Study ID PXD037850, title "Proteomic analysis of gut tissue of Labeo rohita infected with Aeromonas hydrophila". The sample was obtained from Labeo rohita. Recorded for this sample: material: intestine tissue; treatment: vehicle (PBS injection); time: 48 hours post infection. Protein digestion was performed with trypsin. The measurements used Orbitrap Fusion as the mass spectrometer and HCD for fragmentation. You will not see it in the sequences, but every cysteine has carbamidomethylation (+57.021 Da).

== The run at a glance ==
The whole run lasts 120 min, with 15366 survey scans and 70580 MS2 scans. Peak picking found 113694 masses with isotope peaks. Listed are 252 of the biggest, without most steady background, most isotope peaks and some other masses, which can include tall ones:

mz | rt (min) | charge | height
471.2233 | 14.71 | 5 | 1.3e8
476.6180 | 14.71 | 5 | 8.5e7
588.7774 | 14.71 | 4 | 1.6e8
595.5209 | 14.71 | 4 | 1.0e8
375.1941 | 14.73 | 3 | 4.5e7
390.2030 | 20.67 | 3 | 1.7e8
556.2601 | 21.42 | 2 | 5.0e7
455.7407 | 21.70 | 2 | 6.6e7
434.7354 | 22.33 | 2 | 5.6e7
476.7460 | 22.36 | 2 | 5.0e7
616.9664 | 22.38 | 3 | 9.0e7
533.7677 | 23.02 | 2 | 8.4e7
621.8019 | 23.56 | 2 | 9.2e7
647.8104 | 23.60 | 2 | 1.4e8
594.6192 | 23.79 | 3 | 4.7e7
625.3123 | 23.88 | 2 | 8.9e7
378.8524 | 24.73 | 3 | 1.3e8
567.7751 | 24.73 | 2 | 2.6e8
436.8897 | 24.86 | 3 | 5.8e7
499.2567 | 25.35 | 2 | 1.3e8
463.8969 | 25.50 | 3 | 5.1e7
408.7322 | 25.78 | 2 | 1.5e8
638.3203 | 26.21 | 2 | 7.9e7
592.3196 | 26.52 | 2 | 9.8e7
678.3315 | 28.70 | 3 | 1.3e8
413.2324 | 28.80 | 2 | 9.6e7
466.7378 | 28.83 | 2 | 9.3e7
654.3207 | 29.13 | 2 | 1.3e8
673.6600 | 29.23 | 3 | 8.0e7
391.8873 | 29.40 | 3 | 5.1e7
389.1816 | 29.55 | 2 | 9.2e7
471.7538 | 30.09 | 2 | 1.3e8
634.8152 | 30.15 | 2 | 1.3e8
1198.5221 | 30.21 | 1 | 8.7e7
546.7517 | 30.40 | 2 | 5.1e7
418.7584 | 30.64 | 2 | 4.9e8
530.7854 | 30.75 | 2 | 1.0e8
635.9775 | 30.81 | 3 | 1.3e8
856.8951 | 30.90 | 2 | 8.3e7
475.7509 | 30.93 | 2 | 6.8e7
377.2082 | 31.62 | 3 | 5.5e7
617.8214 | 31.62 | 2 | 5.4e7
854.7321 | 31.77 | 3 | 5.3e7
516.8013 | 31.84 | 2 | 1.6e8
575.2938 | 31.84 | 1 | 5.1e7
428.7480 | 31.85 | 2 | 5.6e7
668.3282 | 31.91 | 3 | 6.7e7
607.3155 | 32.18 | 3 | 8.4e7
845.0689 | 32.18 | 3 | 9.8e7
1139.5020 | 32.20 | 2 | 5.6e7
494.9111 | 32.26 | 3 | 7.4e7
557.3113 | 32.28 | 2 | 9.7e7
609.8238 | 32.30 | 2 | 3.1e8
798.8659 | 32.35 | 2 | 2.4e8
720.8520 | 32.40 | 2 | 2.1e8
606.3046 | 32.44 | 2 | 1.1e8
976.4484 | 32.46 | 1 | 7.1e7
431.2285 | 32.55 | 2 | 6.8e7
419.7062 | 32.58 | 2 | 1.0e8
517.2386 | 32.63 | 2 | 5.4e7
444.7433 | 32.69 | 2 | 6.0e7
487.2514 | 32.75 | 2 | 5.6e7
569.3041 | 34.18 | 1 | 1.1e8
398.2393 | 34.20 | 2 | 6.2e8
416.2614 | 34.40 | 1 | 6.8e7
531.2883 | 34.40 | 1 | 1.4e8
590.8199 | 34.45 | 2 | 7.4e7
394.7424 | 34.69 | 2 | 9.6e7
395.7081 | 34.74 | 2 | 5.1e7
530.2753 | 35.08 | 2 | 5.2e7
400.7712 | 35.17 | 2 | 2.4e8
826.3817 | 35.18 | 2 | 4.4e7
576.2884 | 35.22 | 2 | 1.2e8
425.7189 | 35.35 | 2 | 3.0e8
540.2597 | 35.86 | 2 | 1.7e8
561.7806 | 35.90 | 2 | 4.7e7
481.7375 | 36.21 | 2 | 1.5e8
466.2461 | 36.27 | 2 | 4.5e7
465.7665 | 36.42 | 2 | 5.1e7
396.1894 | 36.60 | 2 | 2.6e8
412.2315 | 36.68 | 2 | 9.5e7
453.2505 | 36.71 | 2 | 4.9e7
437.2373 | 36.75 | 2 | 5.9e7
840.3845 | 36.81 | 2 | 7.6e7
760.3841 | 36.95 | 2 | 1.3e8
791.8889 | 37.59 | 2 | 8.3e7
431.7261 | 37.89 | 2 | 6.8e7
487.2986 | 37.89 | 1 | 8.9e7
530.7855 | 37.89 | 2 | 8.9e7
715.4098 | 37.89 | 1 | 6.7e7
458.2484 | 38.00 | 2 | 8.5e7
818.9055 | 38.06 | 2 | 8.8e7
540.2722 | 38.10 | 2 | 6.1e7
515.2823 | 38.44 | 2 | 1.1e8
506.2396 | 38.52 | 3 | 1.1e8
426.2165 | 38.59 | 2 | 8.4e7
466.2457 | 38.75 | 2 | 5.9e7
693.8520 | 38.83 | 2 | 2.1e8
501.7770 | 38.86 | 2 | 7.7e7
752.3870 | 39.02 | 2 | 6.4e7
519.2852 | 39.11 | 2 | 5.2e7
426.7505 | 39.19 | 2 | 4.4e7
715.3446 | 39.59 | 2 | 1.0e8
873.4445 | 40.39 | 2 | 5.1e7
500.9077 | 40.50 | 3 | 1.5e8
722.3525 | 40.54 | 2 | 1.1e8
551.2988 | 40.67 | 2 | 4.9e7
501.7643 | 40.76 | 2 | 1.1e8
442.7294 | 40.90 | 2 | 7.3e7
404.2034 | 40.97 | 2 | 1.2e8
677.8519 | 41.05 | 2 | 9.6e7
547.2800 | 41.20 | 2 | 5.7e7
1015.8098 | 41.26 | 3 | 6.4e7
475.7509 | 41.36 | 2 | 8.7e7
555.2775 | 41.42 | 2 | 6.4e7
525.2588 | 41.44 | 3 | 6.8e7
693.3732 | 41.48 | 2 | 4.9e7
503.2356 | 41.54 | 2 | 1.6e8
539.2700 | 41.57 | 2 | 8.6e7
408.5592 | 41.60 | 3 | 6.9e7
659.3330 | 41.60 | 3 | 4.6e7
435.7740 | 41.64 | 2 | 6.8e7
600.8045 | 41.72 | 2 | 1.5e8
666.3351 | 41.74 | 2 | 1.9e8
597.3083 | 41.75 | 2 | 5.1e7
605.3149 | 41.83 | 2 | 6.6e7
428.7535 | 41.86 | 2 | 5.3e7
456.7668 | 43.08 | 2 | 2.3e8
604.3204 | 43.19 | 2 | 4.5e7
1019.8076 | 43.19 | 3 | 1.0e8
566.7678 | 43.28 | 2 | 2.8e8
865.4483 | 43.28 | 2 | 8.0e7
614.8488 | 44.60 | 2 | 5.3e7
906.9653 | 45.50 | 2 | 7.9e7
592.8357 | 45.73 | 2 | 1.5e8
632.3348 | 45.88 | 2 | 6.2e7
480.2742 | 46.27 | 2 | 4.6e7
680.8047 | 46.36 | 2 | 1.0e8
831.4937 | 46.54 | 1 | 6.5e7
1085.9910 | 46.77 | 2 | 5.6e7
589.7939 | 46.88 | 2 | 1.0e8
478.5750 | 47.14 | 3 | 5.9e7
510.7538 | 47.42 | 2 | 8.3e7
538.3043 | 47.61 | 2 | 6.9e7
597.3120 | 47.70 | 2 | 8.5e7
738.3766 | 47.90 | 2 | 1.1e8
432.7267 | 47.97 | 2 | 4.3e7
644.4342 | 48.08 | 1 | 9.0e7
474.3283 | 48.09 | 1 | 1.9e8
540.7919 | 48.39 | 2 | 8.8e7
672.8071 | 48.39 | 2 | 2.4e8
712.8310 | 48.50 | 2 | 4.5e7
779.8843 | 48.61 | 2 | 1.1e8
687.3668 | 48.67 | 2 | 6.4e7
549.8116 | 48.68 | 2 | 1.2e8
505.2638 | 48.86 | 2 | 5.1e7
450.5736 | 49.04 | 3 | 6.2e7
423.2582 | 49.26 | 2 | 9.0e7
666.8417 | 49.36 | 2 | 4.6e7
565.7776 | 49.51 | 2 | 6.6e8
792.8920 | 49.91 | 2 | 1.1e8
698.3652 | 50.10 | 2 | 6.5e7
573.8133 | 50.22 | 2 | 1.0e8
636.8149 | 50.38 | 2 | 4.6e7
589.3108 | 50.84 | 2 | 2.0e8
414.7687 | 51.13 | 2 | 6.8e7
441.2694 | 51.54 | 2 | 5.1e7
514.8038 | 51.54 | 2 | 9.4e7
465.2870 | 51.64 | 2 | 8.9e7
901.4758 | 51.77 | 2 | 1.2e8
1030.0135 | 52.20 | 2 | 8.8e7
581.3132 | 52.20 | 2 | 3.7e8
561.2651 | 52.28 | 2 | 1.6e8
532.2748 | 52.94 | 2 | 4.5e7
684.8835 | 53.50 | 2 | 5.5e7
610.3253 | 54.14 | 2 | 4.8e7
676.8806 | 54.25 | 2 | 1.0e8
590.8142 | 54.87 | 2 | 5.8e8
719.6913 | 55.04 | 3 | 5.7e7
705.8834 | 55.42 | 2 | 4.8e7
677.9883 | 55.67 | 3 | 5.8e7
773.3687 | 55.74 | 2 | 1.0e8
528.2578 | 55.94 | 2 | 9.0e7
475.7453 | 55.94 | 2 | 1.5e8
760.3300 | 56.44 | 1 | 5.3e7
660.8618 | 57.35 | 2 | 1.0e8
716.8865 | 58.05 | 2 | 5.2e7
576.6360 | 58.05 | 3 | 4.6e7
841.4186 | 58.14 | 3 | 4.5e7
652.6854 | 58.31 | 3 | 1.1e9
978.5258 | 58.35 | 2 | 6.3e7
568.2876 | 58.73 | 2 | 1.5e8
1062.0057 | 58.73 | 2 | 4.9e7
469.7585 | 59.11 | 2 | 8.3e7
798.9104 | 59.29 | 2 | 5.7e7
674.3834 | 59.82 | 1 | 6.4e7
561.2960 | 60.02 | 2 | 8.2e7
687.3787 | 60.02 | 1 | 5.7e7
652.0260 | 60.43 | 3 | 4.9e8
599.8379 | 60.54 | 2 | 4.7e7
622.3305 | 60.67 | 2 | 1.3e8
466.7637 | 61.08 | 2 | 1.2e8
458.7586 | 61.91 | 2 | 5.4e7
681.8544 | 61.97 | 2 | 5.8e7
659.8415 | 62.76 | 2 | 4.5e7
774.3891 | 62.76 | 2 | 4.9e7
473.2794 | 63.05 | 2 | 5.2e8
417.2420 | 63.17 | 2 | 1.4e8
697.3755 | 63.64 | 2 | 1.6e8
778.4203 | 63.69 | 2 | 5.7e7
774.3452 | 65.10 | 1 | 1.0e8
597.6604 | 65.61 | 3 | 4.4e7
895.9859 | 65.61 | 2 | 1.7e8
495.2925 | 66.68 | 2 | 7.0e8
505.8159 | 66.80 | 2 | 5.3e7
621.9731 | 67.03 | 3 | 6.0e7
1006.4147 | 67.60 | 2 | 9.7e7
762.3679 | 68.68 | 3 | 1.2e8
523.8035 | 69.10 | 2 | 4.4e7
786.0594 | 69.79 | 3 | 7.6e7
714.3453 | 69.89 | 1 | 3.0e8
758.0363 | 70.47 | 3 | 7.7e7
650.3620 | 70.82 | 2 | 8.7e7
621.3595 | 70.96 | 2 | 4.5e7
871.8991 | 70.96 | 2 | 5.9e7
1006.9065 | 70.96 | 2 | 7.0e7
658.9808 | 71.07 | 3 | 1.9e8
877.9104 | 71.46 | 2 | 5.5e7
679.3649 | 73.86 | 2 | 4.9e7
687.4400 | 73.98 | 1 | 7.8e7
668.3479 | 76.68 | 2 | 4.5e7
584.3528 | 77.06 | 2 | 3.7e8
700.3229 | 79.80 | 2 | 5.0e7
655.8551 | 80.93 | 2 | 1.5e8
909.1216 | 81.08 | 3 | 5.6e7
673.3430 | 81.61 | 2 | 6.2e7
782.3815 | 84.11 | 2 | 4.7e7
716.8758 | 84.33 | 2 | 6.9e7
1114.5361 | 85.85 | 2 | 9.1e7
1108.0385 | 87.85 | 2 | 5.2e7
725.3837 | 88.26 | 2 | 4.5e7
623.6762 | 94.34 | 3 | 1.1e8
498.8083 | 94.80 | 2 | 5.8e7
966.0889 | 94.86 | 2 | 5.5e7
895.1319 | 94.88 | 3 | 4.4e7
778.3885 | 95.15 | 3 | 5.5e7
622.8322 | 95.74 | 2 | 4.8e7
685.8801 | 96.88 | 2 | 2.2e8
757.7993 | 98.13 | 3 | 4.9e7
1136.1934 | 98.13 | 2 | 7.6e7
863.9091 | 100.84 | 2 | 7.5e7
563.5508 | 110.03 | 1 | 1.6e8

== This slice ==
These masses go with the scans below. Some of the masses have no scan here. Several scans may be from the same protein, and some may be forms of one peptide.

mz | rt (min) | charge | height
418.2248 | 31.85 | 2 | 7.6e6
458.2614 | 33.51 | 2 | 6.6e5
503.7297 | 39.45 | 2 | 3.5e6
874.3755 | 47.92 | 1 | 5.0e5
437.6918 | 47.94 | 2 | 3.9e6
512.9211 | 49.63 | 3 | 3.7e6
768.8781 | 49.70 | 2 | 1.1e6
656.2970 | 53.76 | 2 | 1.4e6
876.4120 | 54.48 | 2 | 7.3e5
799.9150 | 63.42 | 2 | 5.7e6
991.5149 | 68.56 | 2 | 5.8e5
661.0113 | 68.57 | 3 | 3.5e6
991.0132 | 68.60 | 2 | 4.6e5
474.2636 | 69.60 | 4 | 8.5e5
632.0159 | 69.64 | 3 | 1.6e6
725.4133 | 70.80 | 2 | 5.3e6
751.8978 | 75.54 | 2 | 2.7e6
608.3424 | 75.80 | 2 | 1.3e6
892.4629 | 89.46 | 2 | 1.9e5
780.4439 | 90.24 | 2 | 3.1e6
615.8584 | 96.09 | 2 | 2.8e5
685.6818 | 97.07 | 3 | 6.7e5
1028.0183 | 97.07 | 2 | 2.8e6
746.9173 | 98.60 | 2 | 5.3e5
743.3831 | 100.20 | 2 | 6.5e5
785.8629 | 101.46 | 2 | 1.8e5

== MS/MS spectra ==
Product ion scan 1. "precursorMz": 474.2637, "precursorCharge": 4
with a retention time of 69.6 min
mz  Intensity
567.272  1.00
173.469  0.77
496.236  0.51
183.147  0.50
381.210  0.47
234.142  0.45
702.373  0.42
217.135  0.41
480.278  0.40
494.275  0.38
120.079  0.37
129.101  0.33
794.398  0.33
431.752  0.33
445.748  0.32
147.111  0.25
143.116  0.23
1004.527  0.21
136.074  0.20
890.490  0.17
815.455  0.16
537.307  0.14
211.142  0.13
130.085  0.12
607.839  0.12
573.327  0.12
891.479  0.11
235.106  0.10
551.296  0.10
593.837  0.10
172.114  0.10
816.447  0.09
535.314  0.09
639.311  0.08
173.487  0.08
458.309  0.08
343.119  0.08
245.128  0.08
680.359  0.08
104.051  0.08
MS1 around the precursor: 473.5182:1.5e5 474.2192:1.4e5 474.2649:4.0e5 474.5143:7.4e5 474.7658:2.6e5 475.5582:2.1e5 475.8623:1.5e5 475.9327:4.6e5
Candidates:
  KLDKEYLPIGGLADFSK: 0.99
Labelled peaks: y1+ 147.111; y2+ 234.142; y3+ 381.210; y4+ 496.236; y5+ 567.272; y6+ 680.359; y8+ 794.398; y10+ 1004.527; b7+ 890.490; b7++ 445.748; b8++ 494.275; b11++ 607.839; y1-H2O+ 129.101; y1-NH3+ 130.085; int(LP-CO) 183.147; int(LP) 211.142; int(FS) 235.106; imm F 120.079; imm Y 136.074

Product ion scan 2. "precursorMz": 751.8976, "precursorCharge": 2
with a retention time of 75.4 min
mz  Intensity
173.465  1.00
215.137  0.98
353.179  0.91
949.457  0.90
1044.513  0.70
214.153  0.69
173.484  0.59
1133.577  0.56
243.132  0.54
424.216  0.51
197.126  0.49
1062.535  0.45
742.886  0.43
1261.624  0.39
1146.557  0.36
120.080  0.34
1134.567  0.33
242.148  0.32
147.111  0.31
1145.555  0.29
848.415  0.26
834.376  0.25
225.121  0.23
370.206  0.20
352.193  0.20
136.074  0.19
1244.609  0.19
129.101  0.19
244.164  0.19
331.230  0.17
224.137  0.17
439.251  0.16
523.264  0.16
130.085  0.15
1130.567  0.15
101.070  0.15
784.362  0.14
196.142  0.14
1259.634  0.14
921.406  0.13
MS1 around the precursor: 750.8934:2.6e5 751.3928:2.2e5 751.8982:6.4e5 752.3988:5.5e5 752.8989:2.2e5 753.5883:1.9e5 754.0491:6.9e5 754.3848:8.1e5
Candidates:
  QLQALTCDLEALK: 0.99
Labelled peaks: y1+ 147.111; y3+ 331.230; y7+ 848.415; y8+ 949.457; y9+ 1062.535; y10+ 1133.577; y11+ 1261.624; b2+ 242.148; b3+ 370.206; y1-H2O+ 129.101; y1-NH3+ 130.085; y9-H2O+ 1044.513; y9-NH3++ 523.264; y11-NH3+ 1244.609; b2-H2O+ 224.137; b2-NH3+ 225.121; b3-H2O+ 352.193; b3-NH3+ 353.179; b4-NH3+ 424.216; a1+ 101.070; a2+ 214.153; precursor-H2O++ 742.886; int(LT-H2O) 197.126; int(LT) 215.137; int(LE) 243.132

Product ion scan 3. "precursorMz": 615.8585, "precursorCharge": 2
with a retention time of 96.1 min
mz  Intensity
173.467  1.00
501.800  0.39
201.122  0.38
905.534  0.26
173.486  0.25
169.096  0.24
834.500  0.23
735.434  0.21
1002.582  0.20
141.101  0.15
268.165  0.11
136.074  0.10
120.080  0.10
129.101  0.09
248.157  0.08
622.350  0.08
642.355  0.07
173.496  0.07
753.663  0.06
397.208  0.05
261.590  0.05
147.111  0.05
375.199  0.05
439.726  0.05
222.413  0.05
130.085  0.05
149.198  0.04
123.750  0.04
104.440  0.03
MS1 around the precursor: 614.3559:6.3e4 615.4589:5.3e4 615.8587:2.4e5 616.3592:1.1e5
Candidates:
  DLPAVINFITK: 0.99
Labelled peaks: y1+ 147.111; y2+ 248.157; y5+ 622.350; y6+ 735.434; y7+ 834.500; y8+ 905.534; y9+ 1002.582; y9++ 501.800; b4+ 397.208; y1-H2O+ 129.101; y1-NH3+ 130.085; a2+ 201.122; int(PA-CO) 141.101; int(PA) 169.096; int(PAV) 268.165; int(INF) 375.199; int(PAVINF) 642.355; imm F 120.080

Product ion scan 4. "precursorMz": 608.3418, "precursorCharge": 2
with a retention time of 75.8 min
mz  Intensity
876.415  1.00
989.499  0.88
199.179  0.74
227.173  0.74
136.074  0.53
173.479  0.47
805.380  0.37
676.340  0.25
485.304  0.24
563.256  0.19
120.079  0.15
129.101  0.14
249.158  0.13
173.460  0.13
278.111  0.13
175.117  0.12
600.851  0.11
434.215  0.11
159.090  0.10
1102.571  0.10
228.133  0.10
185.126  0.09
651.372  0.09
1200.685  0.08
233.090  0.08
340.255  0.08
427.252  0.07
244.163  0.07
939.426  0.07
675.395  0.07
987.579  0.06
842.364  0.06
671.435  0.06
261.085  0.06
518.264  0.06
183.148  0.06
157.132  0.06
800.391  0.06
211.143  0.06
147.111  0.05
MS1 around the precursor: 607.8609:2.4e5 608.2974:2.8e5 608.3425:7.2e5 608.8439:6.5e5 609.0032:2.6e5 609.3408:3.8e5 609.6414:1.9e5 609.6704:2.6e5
Candidates:
  ILIAELEQMR: 0.99
Labelled peaks: y1+ 175.117; y3+ 434.215; y4+ 563.256; y5+ 676.340; y6+ 805.380; y7+ 876.415; y8+ 989.499; b2+ 227.173; b3+ 340.255; a2+ 199.179; int(IA-CO) 157.132; int(IA) 185.126; int(LIAE) 427.252

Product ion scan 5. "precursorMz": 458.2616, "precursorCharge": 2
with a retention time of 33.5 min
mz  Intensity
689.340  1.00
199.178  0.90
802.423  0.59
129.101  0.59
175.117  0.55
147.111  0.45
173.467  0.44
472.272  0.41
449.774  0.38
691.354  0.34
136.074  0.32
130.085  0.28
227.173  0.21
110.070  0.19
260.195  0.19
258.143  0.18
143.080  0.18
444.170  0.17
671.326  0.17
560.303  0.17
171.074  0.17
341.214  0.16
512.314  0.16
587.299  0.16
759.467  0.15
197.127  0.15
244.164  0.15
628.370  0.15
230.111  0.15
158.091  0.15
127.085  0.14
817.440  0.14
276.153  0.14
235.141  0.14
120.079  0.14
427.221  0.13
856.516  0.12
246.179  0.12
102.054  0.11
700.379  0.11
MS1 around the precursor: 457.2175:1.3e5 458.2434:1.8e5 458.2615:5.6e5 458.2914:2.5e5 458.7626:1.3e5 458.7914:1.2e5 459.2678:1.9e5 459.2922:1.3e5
Candidates:
  ILEENAVK: 0.99
Labelled peaks: y1+ 147.111; y2+ 246.179; y5+ 560.303; y6+ 689.340; y7+ 802.423; b2+ 227.173; y1-H2O+ 129.101; y1-NH3+ 130.085; y6-H2O+ 671.326; a2+ 199.178; int(EENA) 444.170; imm E 102.054

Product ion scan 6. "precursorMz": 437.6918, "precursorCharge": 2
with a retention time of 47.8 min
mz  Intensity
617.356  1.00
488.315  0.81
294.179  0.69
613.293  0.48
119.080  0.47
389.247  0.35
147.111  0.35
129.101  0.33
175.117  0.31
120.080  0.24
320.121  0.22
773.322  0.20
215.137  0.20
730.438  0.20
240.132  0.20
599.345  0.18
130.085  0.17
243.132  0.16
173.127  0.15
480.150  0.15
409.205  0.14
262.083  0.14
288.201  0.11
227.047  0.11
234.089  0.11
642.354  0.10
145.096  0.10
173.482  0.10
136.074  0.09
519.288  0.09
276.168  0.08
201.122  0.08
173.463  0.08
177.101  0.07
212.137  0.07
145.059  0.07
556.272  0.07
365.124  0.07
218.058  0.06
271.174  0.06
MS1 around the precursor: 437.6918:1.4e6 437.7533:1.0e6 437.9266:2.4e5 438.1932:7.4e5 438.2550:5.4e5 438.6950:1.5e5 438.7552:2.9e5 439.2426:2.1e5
Candidates:
  TCGFDFK: 0.99
Labelled peaks: y1+ 147.111; y2+ 294.179; y3+ 409.205; y4+ 556.272; y5+ 613.293; y6+ 773.322; b2+ 262.083; y1-H2O+ 129.101; y1-NH3+ 130.085; y2-H2O+ 276.168; a2+ 234.089; int(GFD) 320.121; int(CGF) 365.124; int(CGFD) 480.150; imm F 120.080
Probable co-eluting peptide: GSLEVTLR [z=2] - b2+ 145.059; y1+ 175.117; y2+ 288.201; y3+ 389.247; y4+ 488.315; y5+ 617.356; y6+ 730.438

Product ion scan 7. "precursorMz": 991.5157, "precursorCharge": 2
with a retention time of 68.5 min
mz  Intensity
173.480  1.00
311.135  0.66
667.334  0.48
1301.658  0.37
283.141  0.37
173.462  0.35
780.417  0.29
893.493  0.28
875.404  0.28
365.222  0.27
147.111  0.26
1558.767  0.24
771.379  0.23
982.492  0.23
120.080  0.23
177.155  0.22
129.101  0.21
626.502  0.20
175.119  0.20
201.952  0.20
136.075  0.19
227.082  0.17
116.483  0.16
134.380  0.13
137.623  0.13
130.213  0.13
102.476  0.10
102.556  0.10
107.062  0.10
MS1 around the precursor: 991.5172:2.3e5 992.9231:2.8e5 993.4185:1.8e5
Candidates:
  YFIEQGHNVLLSQSFAK with an M+1 precursor: 0.85
  none of these: 0.15
Labelled peaks: y1+ 147.111; y6+ 667.334; y7+ 780.417; y8+ 893.493; b2+ 311.135; b7+ 875.404; y1-H2O+ 129.101; a2+ 283.141; precursor-NH3++ 982.492; imm F 120.080; imm Y 136.075

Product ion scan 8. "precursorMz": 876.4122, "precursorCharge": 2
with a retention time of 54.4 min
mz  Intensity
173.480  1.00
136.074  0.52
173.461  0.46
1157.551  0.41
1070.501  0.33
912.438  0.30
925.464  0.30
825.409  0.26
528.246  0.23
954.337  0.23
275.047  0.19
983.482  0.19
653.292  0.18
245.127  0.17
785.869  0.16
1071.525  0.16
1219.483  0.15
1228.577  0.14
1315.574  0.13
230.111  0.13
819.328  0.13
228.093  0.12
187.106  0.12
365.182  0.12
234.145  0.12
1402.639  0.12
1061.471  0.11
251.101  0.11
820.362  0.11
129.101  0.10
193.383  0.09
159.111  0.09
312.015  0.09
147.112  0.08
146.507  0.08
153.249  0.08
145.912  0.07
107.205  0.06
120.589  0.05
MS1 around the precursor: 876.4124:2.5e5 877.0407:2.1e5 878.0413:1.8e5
Candidates:
  VSYSSASSASPSIYMSK: 0.99
Labelled peaks: y1+ 147.112; y2+ 234.145; y3+ 365.182; y4+ 528.246; y7+ 825.409; y8+ 912.438; y9+ 983.482; y10+ 1070.501; y11+ 1157.551; y12+ 1228.577; y14+ 1402.639; b2+ 187.106; y1-H2O+ 129.101; a2+ 159.111; int(SY) 251.101; imm Y 136.074

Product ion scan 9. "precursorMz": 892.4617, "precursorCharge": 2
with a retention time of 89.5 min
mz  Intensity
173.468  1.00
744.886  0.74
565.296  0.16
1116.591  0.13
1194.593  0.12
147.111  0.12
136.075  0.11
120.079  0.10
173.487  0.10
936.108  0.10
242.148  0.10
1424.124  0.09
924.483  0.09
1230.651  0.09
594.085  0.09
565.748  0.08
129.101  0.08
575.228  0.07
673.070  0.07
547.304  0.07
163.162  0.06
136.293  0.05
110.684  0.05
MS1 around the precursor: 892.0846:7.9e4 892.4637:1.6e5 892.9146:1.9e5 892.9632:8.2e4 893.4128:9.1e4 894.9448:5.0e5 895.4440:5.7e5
Candidates: unknown

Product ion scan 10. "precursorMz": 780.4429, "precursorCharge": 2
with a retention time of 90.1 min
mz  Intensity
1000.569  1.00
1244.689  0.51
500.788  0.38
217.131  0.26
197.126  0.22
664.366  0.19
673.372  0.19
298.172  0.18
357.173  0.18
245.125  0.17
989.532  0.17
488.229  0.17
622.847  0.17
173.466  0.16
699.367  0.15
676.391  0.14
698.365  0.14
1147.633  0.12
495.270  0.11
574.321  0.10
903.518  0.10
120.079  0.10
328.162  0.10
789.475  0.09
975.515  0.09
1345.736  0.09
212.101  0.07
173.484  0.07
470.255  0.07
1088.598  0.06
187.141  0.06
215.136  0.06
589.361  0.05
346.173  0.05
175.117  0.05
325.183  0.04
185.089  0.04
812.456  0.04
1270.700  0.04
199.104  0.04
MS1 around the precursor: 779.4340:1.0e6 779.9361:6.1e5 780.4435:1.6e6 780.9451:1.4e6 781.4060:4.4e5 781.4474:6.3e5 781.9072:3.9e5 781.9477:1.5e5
Candidates:
  ITTPFPNLSSLTLR: 0.99
Labelled peaks: y1+ 175.117; y5+ 589.361; y6+ 676.391; y7+ 789.475; y8+ 903.518; y9+ 1000.569; y9++ 500.788; y10+ 1147.633; y10++ 574.321; y11+ 1244.689; y11++ 622.847; y12+ 1345.736; y12++ 673.372; b2+ 215.136; y12-H2O++ 664.366; b2-H2O+ 197.126; b3-H2O+ 298.172; a2+ 187.141; int(TP) 199.104; int(PN) 212.101; int(PF-CO) 217.131; int(PF) 245.125; int(PNL) 325.183; int(TPF-H2O) 328.162; int(TPF) 346.173; imm F 120.079
Probable co-eluting peptide: LDQLIYIPLPDEK [z=2] - b3+ 357.173; b4+ 470.255; y4+ 488.229; y6+ 698.365

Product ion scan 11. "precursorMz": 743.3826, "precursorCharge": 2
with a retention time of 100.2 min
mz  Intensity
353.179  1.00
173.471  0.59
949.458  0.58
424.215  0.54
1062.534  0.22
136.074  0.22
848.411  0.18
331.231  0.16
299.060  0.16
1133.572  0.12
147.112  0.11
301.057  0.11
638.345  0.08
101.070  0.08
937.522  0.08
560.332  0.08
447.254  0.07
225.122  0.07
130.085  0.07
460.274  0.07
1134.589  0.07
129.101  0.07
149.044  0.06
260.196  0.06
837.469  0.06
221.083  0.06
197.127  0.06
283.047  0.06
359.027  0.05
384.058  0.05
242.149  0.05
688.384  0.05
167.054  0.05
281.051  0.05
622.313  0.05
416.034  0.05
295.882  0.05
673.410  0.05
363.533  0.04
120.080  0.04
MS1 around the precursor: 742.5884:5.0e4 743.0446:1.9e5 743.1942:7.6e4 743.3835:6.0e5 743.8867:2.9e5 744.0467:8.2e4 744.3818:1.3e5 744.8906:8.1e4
Against scan 2, the neutral mass is about 17.03 Da lighter. The peaks in common include that scan's y1+, y3+, y7+, y8+, y9+ and y10+. Shifted by that mass: scan 2's b2+ to 225.122, b3+ to 353.179.
Candidates:
  [-17.0265]-QLQALTCDLEALK: 0.99
Labelled peaks: y1+ 147.112; y2+ 260.196; y3+ 331.231; y4+ 460.274; y6+ 688.384; y7+ 848.411; y8+ 949.458; y9+ 1062.534; y10+ 1133.572; b2+ 225.122; b3+ 353.179; b4+ 424.215; b6+ 638.345; y1-H2O+ 129.101; y1-NH3+ 130.085; y11-H2O++ 622.313; a2+ 197.127; int(LQ) 242.149; imm Q 101.070

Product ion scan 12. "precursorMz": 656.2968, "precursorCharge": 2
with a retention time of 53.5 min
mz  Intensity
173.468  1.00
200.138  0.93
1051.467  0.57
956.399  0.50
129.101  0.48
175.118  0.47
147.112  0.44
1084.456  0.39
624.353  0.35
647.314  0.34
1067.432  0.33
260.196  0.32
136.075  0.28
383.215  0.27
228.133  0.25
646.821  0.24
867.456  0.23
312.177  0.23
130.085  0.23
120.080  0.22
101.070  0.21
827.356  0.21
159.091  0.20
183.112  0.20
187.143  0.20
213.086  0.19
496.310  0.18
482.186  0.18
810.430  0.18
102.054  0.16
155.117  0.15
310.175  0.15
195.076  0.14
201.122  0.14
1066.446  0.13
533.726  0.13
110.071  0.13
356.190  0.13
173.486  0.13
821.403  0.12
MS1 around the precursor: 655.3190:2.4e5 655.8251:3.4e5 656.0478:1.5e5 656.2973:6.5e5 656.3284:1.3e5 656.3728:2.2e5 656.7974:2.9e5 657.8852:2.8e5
Candidates:
  NLQESEDWYK: 0.70
  NIQESEDWYK: 0.30
I/L variants: identical fragment masses.
Labelled peaks for the first candidate: y1+ 147.112; y2+ 310.175; y6+ 827.356; y7+ 956.399; y8+ 1084.456; b2+ 228.133; b3+ 356.190; y1-H2O+ 129.101; y1-NH3+ 130.085; y8-H2O+ 1066.446; y8-NH3+ 1067.432; y8-H2O++ 533.726; a2+ 200.138; imm Q 101.070; imm E 102.054; imm Y 136.075; imm W 159.091

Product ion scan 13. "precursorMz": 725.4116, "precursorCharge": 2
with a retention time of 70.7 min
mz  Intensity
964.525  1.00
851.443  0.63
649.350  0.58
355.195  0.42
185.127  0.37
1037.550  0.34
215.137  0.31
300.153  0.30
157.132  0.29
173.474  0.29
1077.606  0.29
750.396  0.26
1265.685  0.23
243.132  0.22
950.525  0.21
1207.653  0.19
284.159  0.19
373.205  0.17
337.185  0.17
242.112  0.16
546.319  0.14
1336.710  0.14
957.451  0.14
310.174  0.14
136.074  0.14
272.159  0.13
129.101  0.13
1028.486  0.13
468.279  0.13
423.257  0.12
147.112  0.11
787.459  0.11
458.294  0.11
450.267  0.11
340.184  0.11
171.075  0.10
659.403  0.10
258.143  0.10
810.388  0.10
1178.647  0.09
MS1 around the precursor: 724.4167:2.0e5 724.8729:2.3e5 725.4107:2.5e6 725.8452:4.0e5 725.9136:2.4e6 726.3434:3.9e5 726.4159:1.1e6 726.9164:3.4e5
Candidates:
  IASTILTTPELYK: 0.99
Labelled peaks: y1+ 147.112; y2+ 310.174; y3+ 423.257; y5+ 649.350; y6+ 750.396; y7+ 851.443; y8+ 964.525; y9+ 1077.606; y10+ 1178.647; y11+ 1265.685; b2+ 185.127; b3+ 272.159; b4+ 373.205; y1-H2O+ 129.101; b4-H2O+ 355.195; b5-H2O+ 468.279; a2+ 157.132; int(TI) 215.137; int(PEL) 340.184; imm Y 136.074
Probable co-eluting peptide: IEGLSYQLSALQK [z=2] - b2+ 243.132; b3+ 300.153; y5+ 546.319; y6+ 659.403; y7+ 787.459; y8+ 950.525; y9+ 1037.550; y11+ 1207.653

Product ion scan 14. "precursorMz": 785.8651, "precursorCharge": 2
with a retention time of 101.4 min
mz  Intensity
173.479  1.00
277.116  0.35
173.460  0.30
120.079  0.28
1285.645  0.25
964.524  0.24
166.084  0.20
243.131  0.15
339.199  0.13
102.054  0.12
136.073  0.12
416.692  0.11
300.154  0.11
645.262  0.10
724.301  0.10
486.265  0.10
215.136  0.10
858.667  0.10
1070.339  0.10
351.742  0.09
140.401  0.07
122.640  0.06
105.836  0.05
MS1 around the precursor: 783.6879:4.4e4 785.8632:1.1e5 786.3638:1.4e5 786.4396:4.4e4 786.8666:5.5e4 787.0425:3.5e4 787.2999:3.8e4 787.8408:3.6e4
Candidates: not identified

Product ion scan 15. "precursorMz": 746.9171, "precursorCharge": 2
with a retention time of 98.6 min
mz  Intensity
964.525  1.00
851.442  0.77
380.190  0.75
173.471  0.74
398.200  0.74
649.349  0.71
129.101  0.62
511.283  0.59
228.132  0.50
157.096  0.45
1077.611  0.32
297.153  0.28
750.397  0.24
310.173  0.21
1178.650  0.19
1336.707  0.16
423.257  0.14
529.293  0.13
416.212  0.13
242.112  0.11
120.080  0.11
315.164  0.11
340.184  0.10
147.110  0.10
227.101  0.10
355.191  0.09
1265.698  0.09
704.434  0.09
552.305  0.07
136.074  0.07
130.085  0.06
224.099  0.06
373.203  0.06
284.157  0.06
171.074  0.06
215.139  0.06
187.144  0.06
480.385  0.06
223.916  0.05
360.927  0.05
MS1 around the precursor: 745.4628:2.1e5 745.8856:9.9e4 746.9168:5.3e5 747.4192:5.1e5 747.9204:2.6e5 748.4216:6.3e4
Compared with scan 13, the neutral mass is about 43.01 Da heavier. Recurring here: scan 13's y3+, y5+, y6+, y7+, y8+, y9+, y10+ and y11+. Moved by the same mass: scan 13's b2+ to 228.132, b3+ to 315.164, b4+ to 416.212.
Candidates:
  [+43.0058]-IASTILTTPELYK: 0.90
Labelled peaks: y1+ 147.110; y2+ 310.173; y3+ 423.257; y5+ 649.349; y6+ 750.397; y7+ 851.442; y8+ 964.525; y9+ 1077.611; y10+ 1178.650; y11+ 1265.698; b1+ 157.096; b2+ 228.132; b3+ 315.164; b4+ 416.212; b5+ 529.293; y1-NH3+ 130.085; b3-H2O+ 297.153; b4-H2O+ 398.200; b5-H2O+ 511.283; a1+ 129.101; int(TI-CO) 187.144; int(TI) 215.139; int(PE) 227.101; int(PEL) 340.184; int(ASTI) 373.203; imm Y 136.074

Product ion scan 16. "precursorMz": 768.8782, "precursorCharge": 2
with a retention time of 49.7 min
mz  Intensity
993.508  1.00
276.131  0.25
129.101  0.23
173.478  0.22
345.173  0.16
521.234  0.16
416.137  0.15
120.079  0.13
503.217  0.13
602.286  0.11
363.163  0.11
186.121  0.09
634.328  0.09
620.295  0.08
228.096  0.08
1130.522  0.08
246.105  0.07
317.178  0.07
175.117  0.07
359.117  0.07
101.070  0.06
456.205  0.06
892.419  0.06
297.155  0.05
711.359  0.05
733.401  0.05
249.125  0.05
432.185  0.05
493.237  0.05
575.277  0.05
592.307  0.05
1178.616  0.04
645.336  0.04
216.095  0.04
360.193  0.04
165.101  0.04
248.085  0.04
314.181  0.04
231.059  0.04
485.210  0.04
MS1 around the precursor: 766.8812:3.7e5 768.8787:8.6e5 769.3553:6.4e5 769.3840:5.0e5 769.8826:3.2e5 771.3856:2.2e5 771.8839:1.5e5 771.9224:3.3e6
Candidates:
  DDQGKPYVLSCVR: 0.99
Labelled peaks: y1+ 175.117; y5+ 634.328; y6+ 733.401; y8+ 993.508; y10+ 1178.616; y12++ 711.359; b2+ 231.059; b3+ 359.117; b4+ 416.137; y11-NH3++ 645.336; int(QGK) 314.181; imm Q 101.070

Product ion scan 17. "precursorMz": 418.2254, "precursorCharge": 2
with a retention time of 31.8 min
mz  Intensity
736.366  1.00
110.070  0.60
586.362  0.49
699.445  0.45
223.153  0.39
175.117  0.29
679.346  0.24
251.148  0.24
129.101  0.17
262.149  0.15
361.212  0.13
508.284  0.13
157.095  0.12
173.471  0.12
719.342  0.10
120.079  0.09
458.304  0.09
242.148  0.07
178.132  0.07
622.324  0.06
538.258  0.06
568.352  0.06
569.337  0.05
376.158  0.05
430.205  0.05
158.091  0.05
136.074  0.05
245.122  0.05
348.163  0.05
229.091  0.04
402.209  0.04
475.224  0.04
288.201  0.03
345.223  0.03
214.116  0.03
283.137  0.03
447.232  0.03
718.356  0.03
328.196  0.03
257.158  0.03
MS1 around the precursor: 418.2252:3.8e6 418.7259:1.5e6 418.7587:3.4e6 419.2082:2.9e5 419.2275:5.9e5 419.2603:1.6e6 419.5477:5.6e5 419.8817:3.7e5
Candidates:
  VGGNFVSR: 0.99
Labelled peaks: y1+ 175.117; y2+ 262.149; y3+ 361.212; y4+ 508.284; y5+ 622.324; y6+ 679.346; y7+ 736.366; b2+ 157.095; b3+ 214.116; b5+ 475.224; y1-NH3+ 158.091; y2-NH3+ 245.122; y7-H2O+ 718.356; y7-NH3+ 719.342; a2+ 129.101; a5+ 447.232; int(GGN) 229.091; int(GGNF) 376.158; imm F 120.079
Probable co-eluting peptide: HLQLAVR [z=2] - b2+ 251.148; y3+ 345.223; y4+ 458.304; y5+ 586.362; y6+ 699.445

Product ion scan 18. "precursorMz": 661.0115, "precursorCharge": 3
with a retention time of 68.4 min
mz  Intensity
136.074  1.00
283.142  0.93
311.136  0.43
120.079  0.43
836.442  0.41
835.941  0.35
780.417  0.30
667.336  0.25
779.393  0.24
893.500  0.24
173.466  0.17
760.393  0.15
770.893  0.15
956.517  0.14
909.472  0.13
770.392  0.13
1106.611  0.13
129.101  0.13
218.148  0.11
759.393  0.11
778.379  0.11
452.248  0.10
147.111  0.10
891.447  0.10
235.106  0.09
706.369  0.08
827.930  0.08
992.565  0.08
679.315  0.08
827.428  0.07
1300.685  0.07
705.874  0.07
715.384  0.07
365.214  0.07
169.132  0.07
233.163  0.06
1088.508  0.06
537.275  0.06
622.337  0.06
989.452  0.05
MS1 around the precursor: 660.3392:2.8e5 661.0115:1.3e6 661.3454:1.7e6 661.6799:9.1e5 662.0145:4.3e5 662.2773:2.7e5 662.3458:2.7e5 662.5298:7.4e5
Candidates:
  YFIEQGHNVLLSQSFAK: 0.99
Labelled peaks: y1+ 147.111; y2+ 218.148; y3+ 365.214; y4+ 452.248; y6+ 667.336; y7+ 780.417; y8+ 893.500; y9+ 992.565; y10+ 1106.611; y11++ 622.337; y12+ 1300.685; y14++ 779.393; y15++ 835.941; y16++ 909.472; b2+ 311.136; b9+ 1088.508; y1-H2O+ 129.101; y13-H2O++ 705.874; y13-NH3++ 706.369; y14-H2O++ 770.392; y15-NH3++ 827.428; a2+ 283.142; int(SF) 235.106; imm F 120.079; imm Y 136.074; y14-H2O++ iso1 770.893; y15-NH3++ iso1 827.930; y15++ iso1 836.442

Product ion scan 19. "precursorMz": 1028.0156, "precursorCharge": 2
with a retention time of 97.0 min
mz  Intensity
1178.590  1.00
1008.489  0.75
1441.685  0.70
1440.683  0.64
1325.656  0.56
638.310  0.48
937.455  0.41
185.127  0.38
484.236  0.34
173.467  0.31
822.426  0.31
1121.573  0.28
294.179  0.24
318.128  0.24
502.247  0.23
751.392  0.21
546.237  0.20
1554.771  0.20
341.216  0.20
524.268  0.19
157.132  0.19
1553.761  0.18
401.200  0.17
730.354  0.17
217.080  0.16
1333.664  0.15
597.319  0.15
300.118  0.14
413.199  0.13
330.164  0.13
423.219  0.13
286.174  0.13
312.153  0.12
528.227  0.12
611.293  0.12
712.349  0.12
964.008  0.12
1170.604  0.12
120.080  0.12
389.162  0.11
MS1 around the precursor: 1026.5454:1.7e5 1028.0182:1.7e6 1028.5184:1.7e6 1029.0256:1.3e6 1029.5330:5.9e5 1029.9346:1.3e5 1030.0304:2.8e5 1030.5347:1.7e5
Candidates:
  LATDTLDFGLADAINTEFK: 0.99
Labelled peaks: y2+ 294.179; y3+ 423.219; y4+ 524.268; y5+ 638.310; y6+ 751.392; y7+ 822.426; y8+ 937.455; y9+ 1008.489; y10+ 1121.573; y11+ 1178.590; y12+ 1325.656; y13+ 1440.683; y14+ 1553.761; b2+ 185.127; b3+ 286.174; b4+ 401.200; b5+ 502.247; b7+ 730.354; b5-H2O+ 484.236; b6-H2O+ 597.319; b7-H2O+ 712.349; a2+ 157.132; int(TD) 217.080; int(TDT-H2O) 300.118; int(DTL-H2O) 312.153; int(TDT) 318.128; int(DTL) 330.164; int(ATDT) 389.162; imm F 120.080; y13+ iso1 1441.685; y14+ iso1 1554.771

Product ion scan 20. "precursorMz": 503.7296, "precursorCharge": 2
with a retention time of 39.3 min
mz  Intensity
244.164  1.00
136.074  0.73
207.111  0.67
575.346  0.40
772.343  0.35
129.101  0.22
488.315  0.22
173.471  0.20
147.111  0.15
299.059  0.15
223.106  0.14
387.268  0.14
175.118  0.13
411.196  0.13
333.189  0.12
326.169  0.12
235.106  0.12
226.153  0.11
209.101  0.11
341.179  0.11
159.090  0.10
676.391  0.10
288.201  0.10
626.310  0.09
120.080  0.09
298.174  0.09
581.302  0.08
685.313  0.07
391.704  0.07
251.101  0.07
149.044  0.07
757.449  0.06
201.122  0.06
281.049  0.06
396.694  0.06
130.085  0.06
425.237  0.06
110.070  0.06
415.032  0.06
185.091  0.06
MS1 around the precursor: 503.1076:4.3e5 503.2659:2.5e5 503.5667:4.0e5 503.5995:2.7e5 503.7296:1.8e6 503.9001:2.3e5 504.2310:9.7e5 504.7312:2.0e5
Candidates:
  AYSYYDPK: 0.99
Labelled peaks: y1+ 147.111; y2+ 244.164; y5+ 685.313; y6+ 772.343; b2+ 235.106; y1-H2O+ 129.101; y1-NH3+ 130.085; y2-H2O+ 226.153; y3-H2O+ 341.179; a2+ 207.111; int(YS-CO) 223.106; int(YS) 251.101; imm Y 136.074

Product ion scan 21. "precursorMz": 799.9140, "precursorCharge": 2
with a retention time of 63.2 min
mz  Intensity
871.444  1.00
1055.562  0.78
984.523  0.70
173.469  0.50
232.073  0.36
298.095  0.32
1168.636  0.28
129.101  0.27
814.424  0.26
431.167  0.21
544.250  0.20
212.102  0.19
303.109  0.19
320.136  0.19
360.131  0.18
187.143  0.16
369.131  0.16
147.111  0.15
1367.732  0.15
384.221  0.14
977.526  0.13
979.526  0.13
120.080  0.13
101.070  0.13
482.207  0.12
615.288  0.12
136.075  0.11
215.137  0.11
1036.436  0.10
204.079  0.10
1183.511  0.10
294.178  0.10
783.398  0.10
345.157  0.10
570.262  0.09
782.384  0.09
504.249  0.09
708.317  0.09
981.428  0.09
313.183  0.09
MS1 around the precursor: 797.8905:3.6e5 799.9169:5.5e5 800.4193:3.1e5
Candidates:
  ACAQLALGPDNEVLK: 0.99
Labelled peaks: y1+ 147.111; y7+ 814.424; y8+ 871.444; y9+ 984.523; y10+ 1055.562; y11+ 1168.636; y13+ 1367.732; b2+ 232.073; b3+ 303.109; b4+ 431.167; b5+ 544.250; b6+ 615.288; y1-H2O+ 129.101; a2+ 204.079; int(AQL) 313.183; int(CAQ) 360.131; int(AQLA) 384.221; imm Q 101.070

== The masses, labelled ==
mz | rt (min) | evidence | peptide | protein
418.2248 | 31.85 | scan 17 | VGGNFVSR | a variant or close relative of Aspartate aminotransferase (A0A498MFS6)
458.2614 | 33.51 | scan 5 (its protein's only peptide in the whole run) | ILEENAVK | Ubiquitin-conjugating enzyme E2 T (A0A498MCS1) (rests on one peptide)
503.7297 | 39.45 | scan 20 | AYSYYDPK | Aspartate aminotransferase (A0A498MFS6)
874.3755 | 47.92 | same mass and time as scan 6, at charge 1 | TCGFDFK | Aspartate aminotransferase (A0A498MFS6)
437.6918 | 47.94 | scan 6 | TCGFDFK | Aspartate aminotransferase (A0A498MFS6)
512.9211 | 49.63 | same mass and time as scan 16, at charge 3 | DDQGKPYVLSCVR | Aspartate aminotransferase (A0A498MFS6)
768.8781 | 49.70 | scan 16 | DDQGKPYVLSCVR | Aspartate aminotransferase (A0A498MFS6)
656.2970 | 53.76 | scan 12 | NLQESEDWYK (I or L uncertain) | Vimentin (A0A498N8B5)
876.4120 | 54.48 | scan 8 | VSYSSASSASPSIYMSK | Vimentin (A0A498N8B5)
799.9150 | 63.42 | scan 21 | ACAQLALGPDNEVLK | Aspartate aminotransferase (A0A498MFS6)
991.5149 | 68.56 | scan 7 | YFIEQGHNVLLSQSFAK with an M+1 precursor | Aspartate aminotransferase (A0A498MFS6)
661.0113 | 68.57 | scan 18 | YFIEQGHNVLLSQSFAK | Aspartate aminotransferase (A0A498MFS6)
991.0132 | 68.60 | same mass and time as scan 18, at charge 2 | YFIEQGHNVLLSQSFAK | Aspartate aminotransferase (A0A498MFS6)
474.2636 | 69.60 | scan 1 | KLDKEYLPIGGLADFSK | Aspartate aminotransferase (A0A498MFS6)
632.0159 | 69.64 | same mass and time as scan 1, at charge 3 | KLDKEYLPIGGLADFSK | Aspartate aminotransferase (A0A498MFS6)
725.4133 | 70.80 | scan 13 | IASTILTTPELYK | Aspartate aminotransferase (A0A498MFS6)
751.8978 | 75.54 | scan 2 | QLQALTCDLEALK | Vimentin (A0A498N8B5)
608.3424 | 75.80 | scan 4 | ILIAELEQMR | Vimentin (A0A498N8B5)
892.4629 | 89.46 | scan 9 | unknown | -
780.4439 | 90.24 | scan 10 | ITTPFPNLSSLTLR | Vimentin (A0A498N8B5)
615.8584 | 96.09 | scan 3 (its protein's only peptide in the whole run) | DLPAVINFITK | Lipase (A0ABQ8M6P6) (rests on one peptide)
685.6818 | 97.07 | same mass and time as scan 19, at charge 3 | LATDTLDFGLADAINTEFK | Vimentin (A0A498N8B5)
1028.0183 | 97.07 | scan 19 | LATDTLDFGLADAINTEFK | Vimentin (A0A498N8B5)
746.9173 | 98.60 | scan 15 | [+43.0058]-IASTILTTPELYK | Aspartate aminotransferase (A0A498MFS6)
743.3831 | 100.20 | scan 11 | [-17.0265]-QLQALTCDLEALK | Vimentin (A0A498N8B5)
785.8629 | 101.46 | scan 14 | unknown | -

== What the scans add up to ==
- Scans 1, 6, 7, 13, 15, 16, 17, 18, 20 and 21: 8 peptides of Aspartate aminotransferase (ROHU_026356, A0A498MFS6) or of its close relatives.
- Scans 2, 4, 8, 10, 11, 12 and 19: 6 peptides of Vimentin (ROHU_019683, A0A498N8B5). These scans cover residues 41-57, 70-88, 121-130, 274-283, 313-325 and 402-415 of its 484 residues.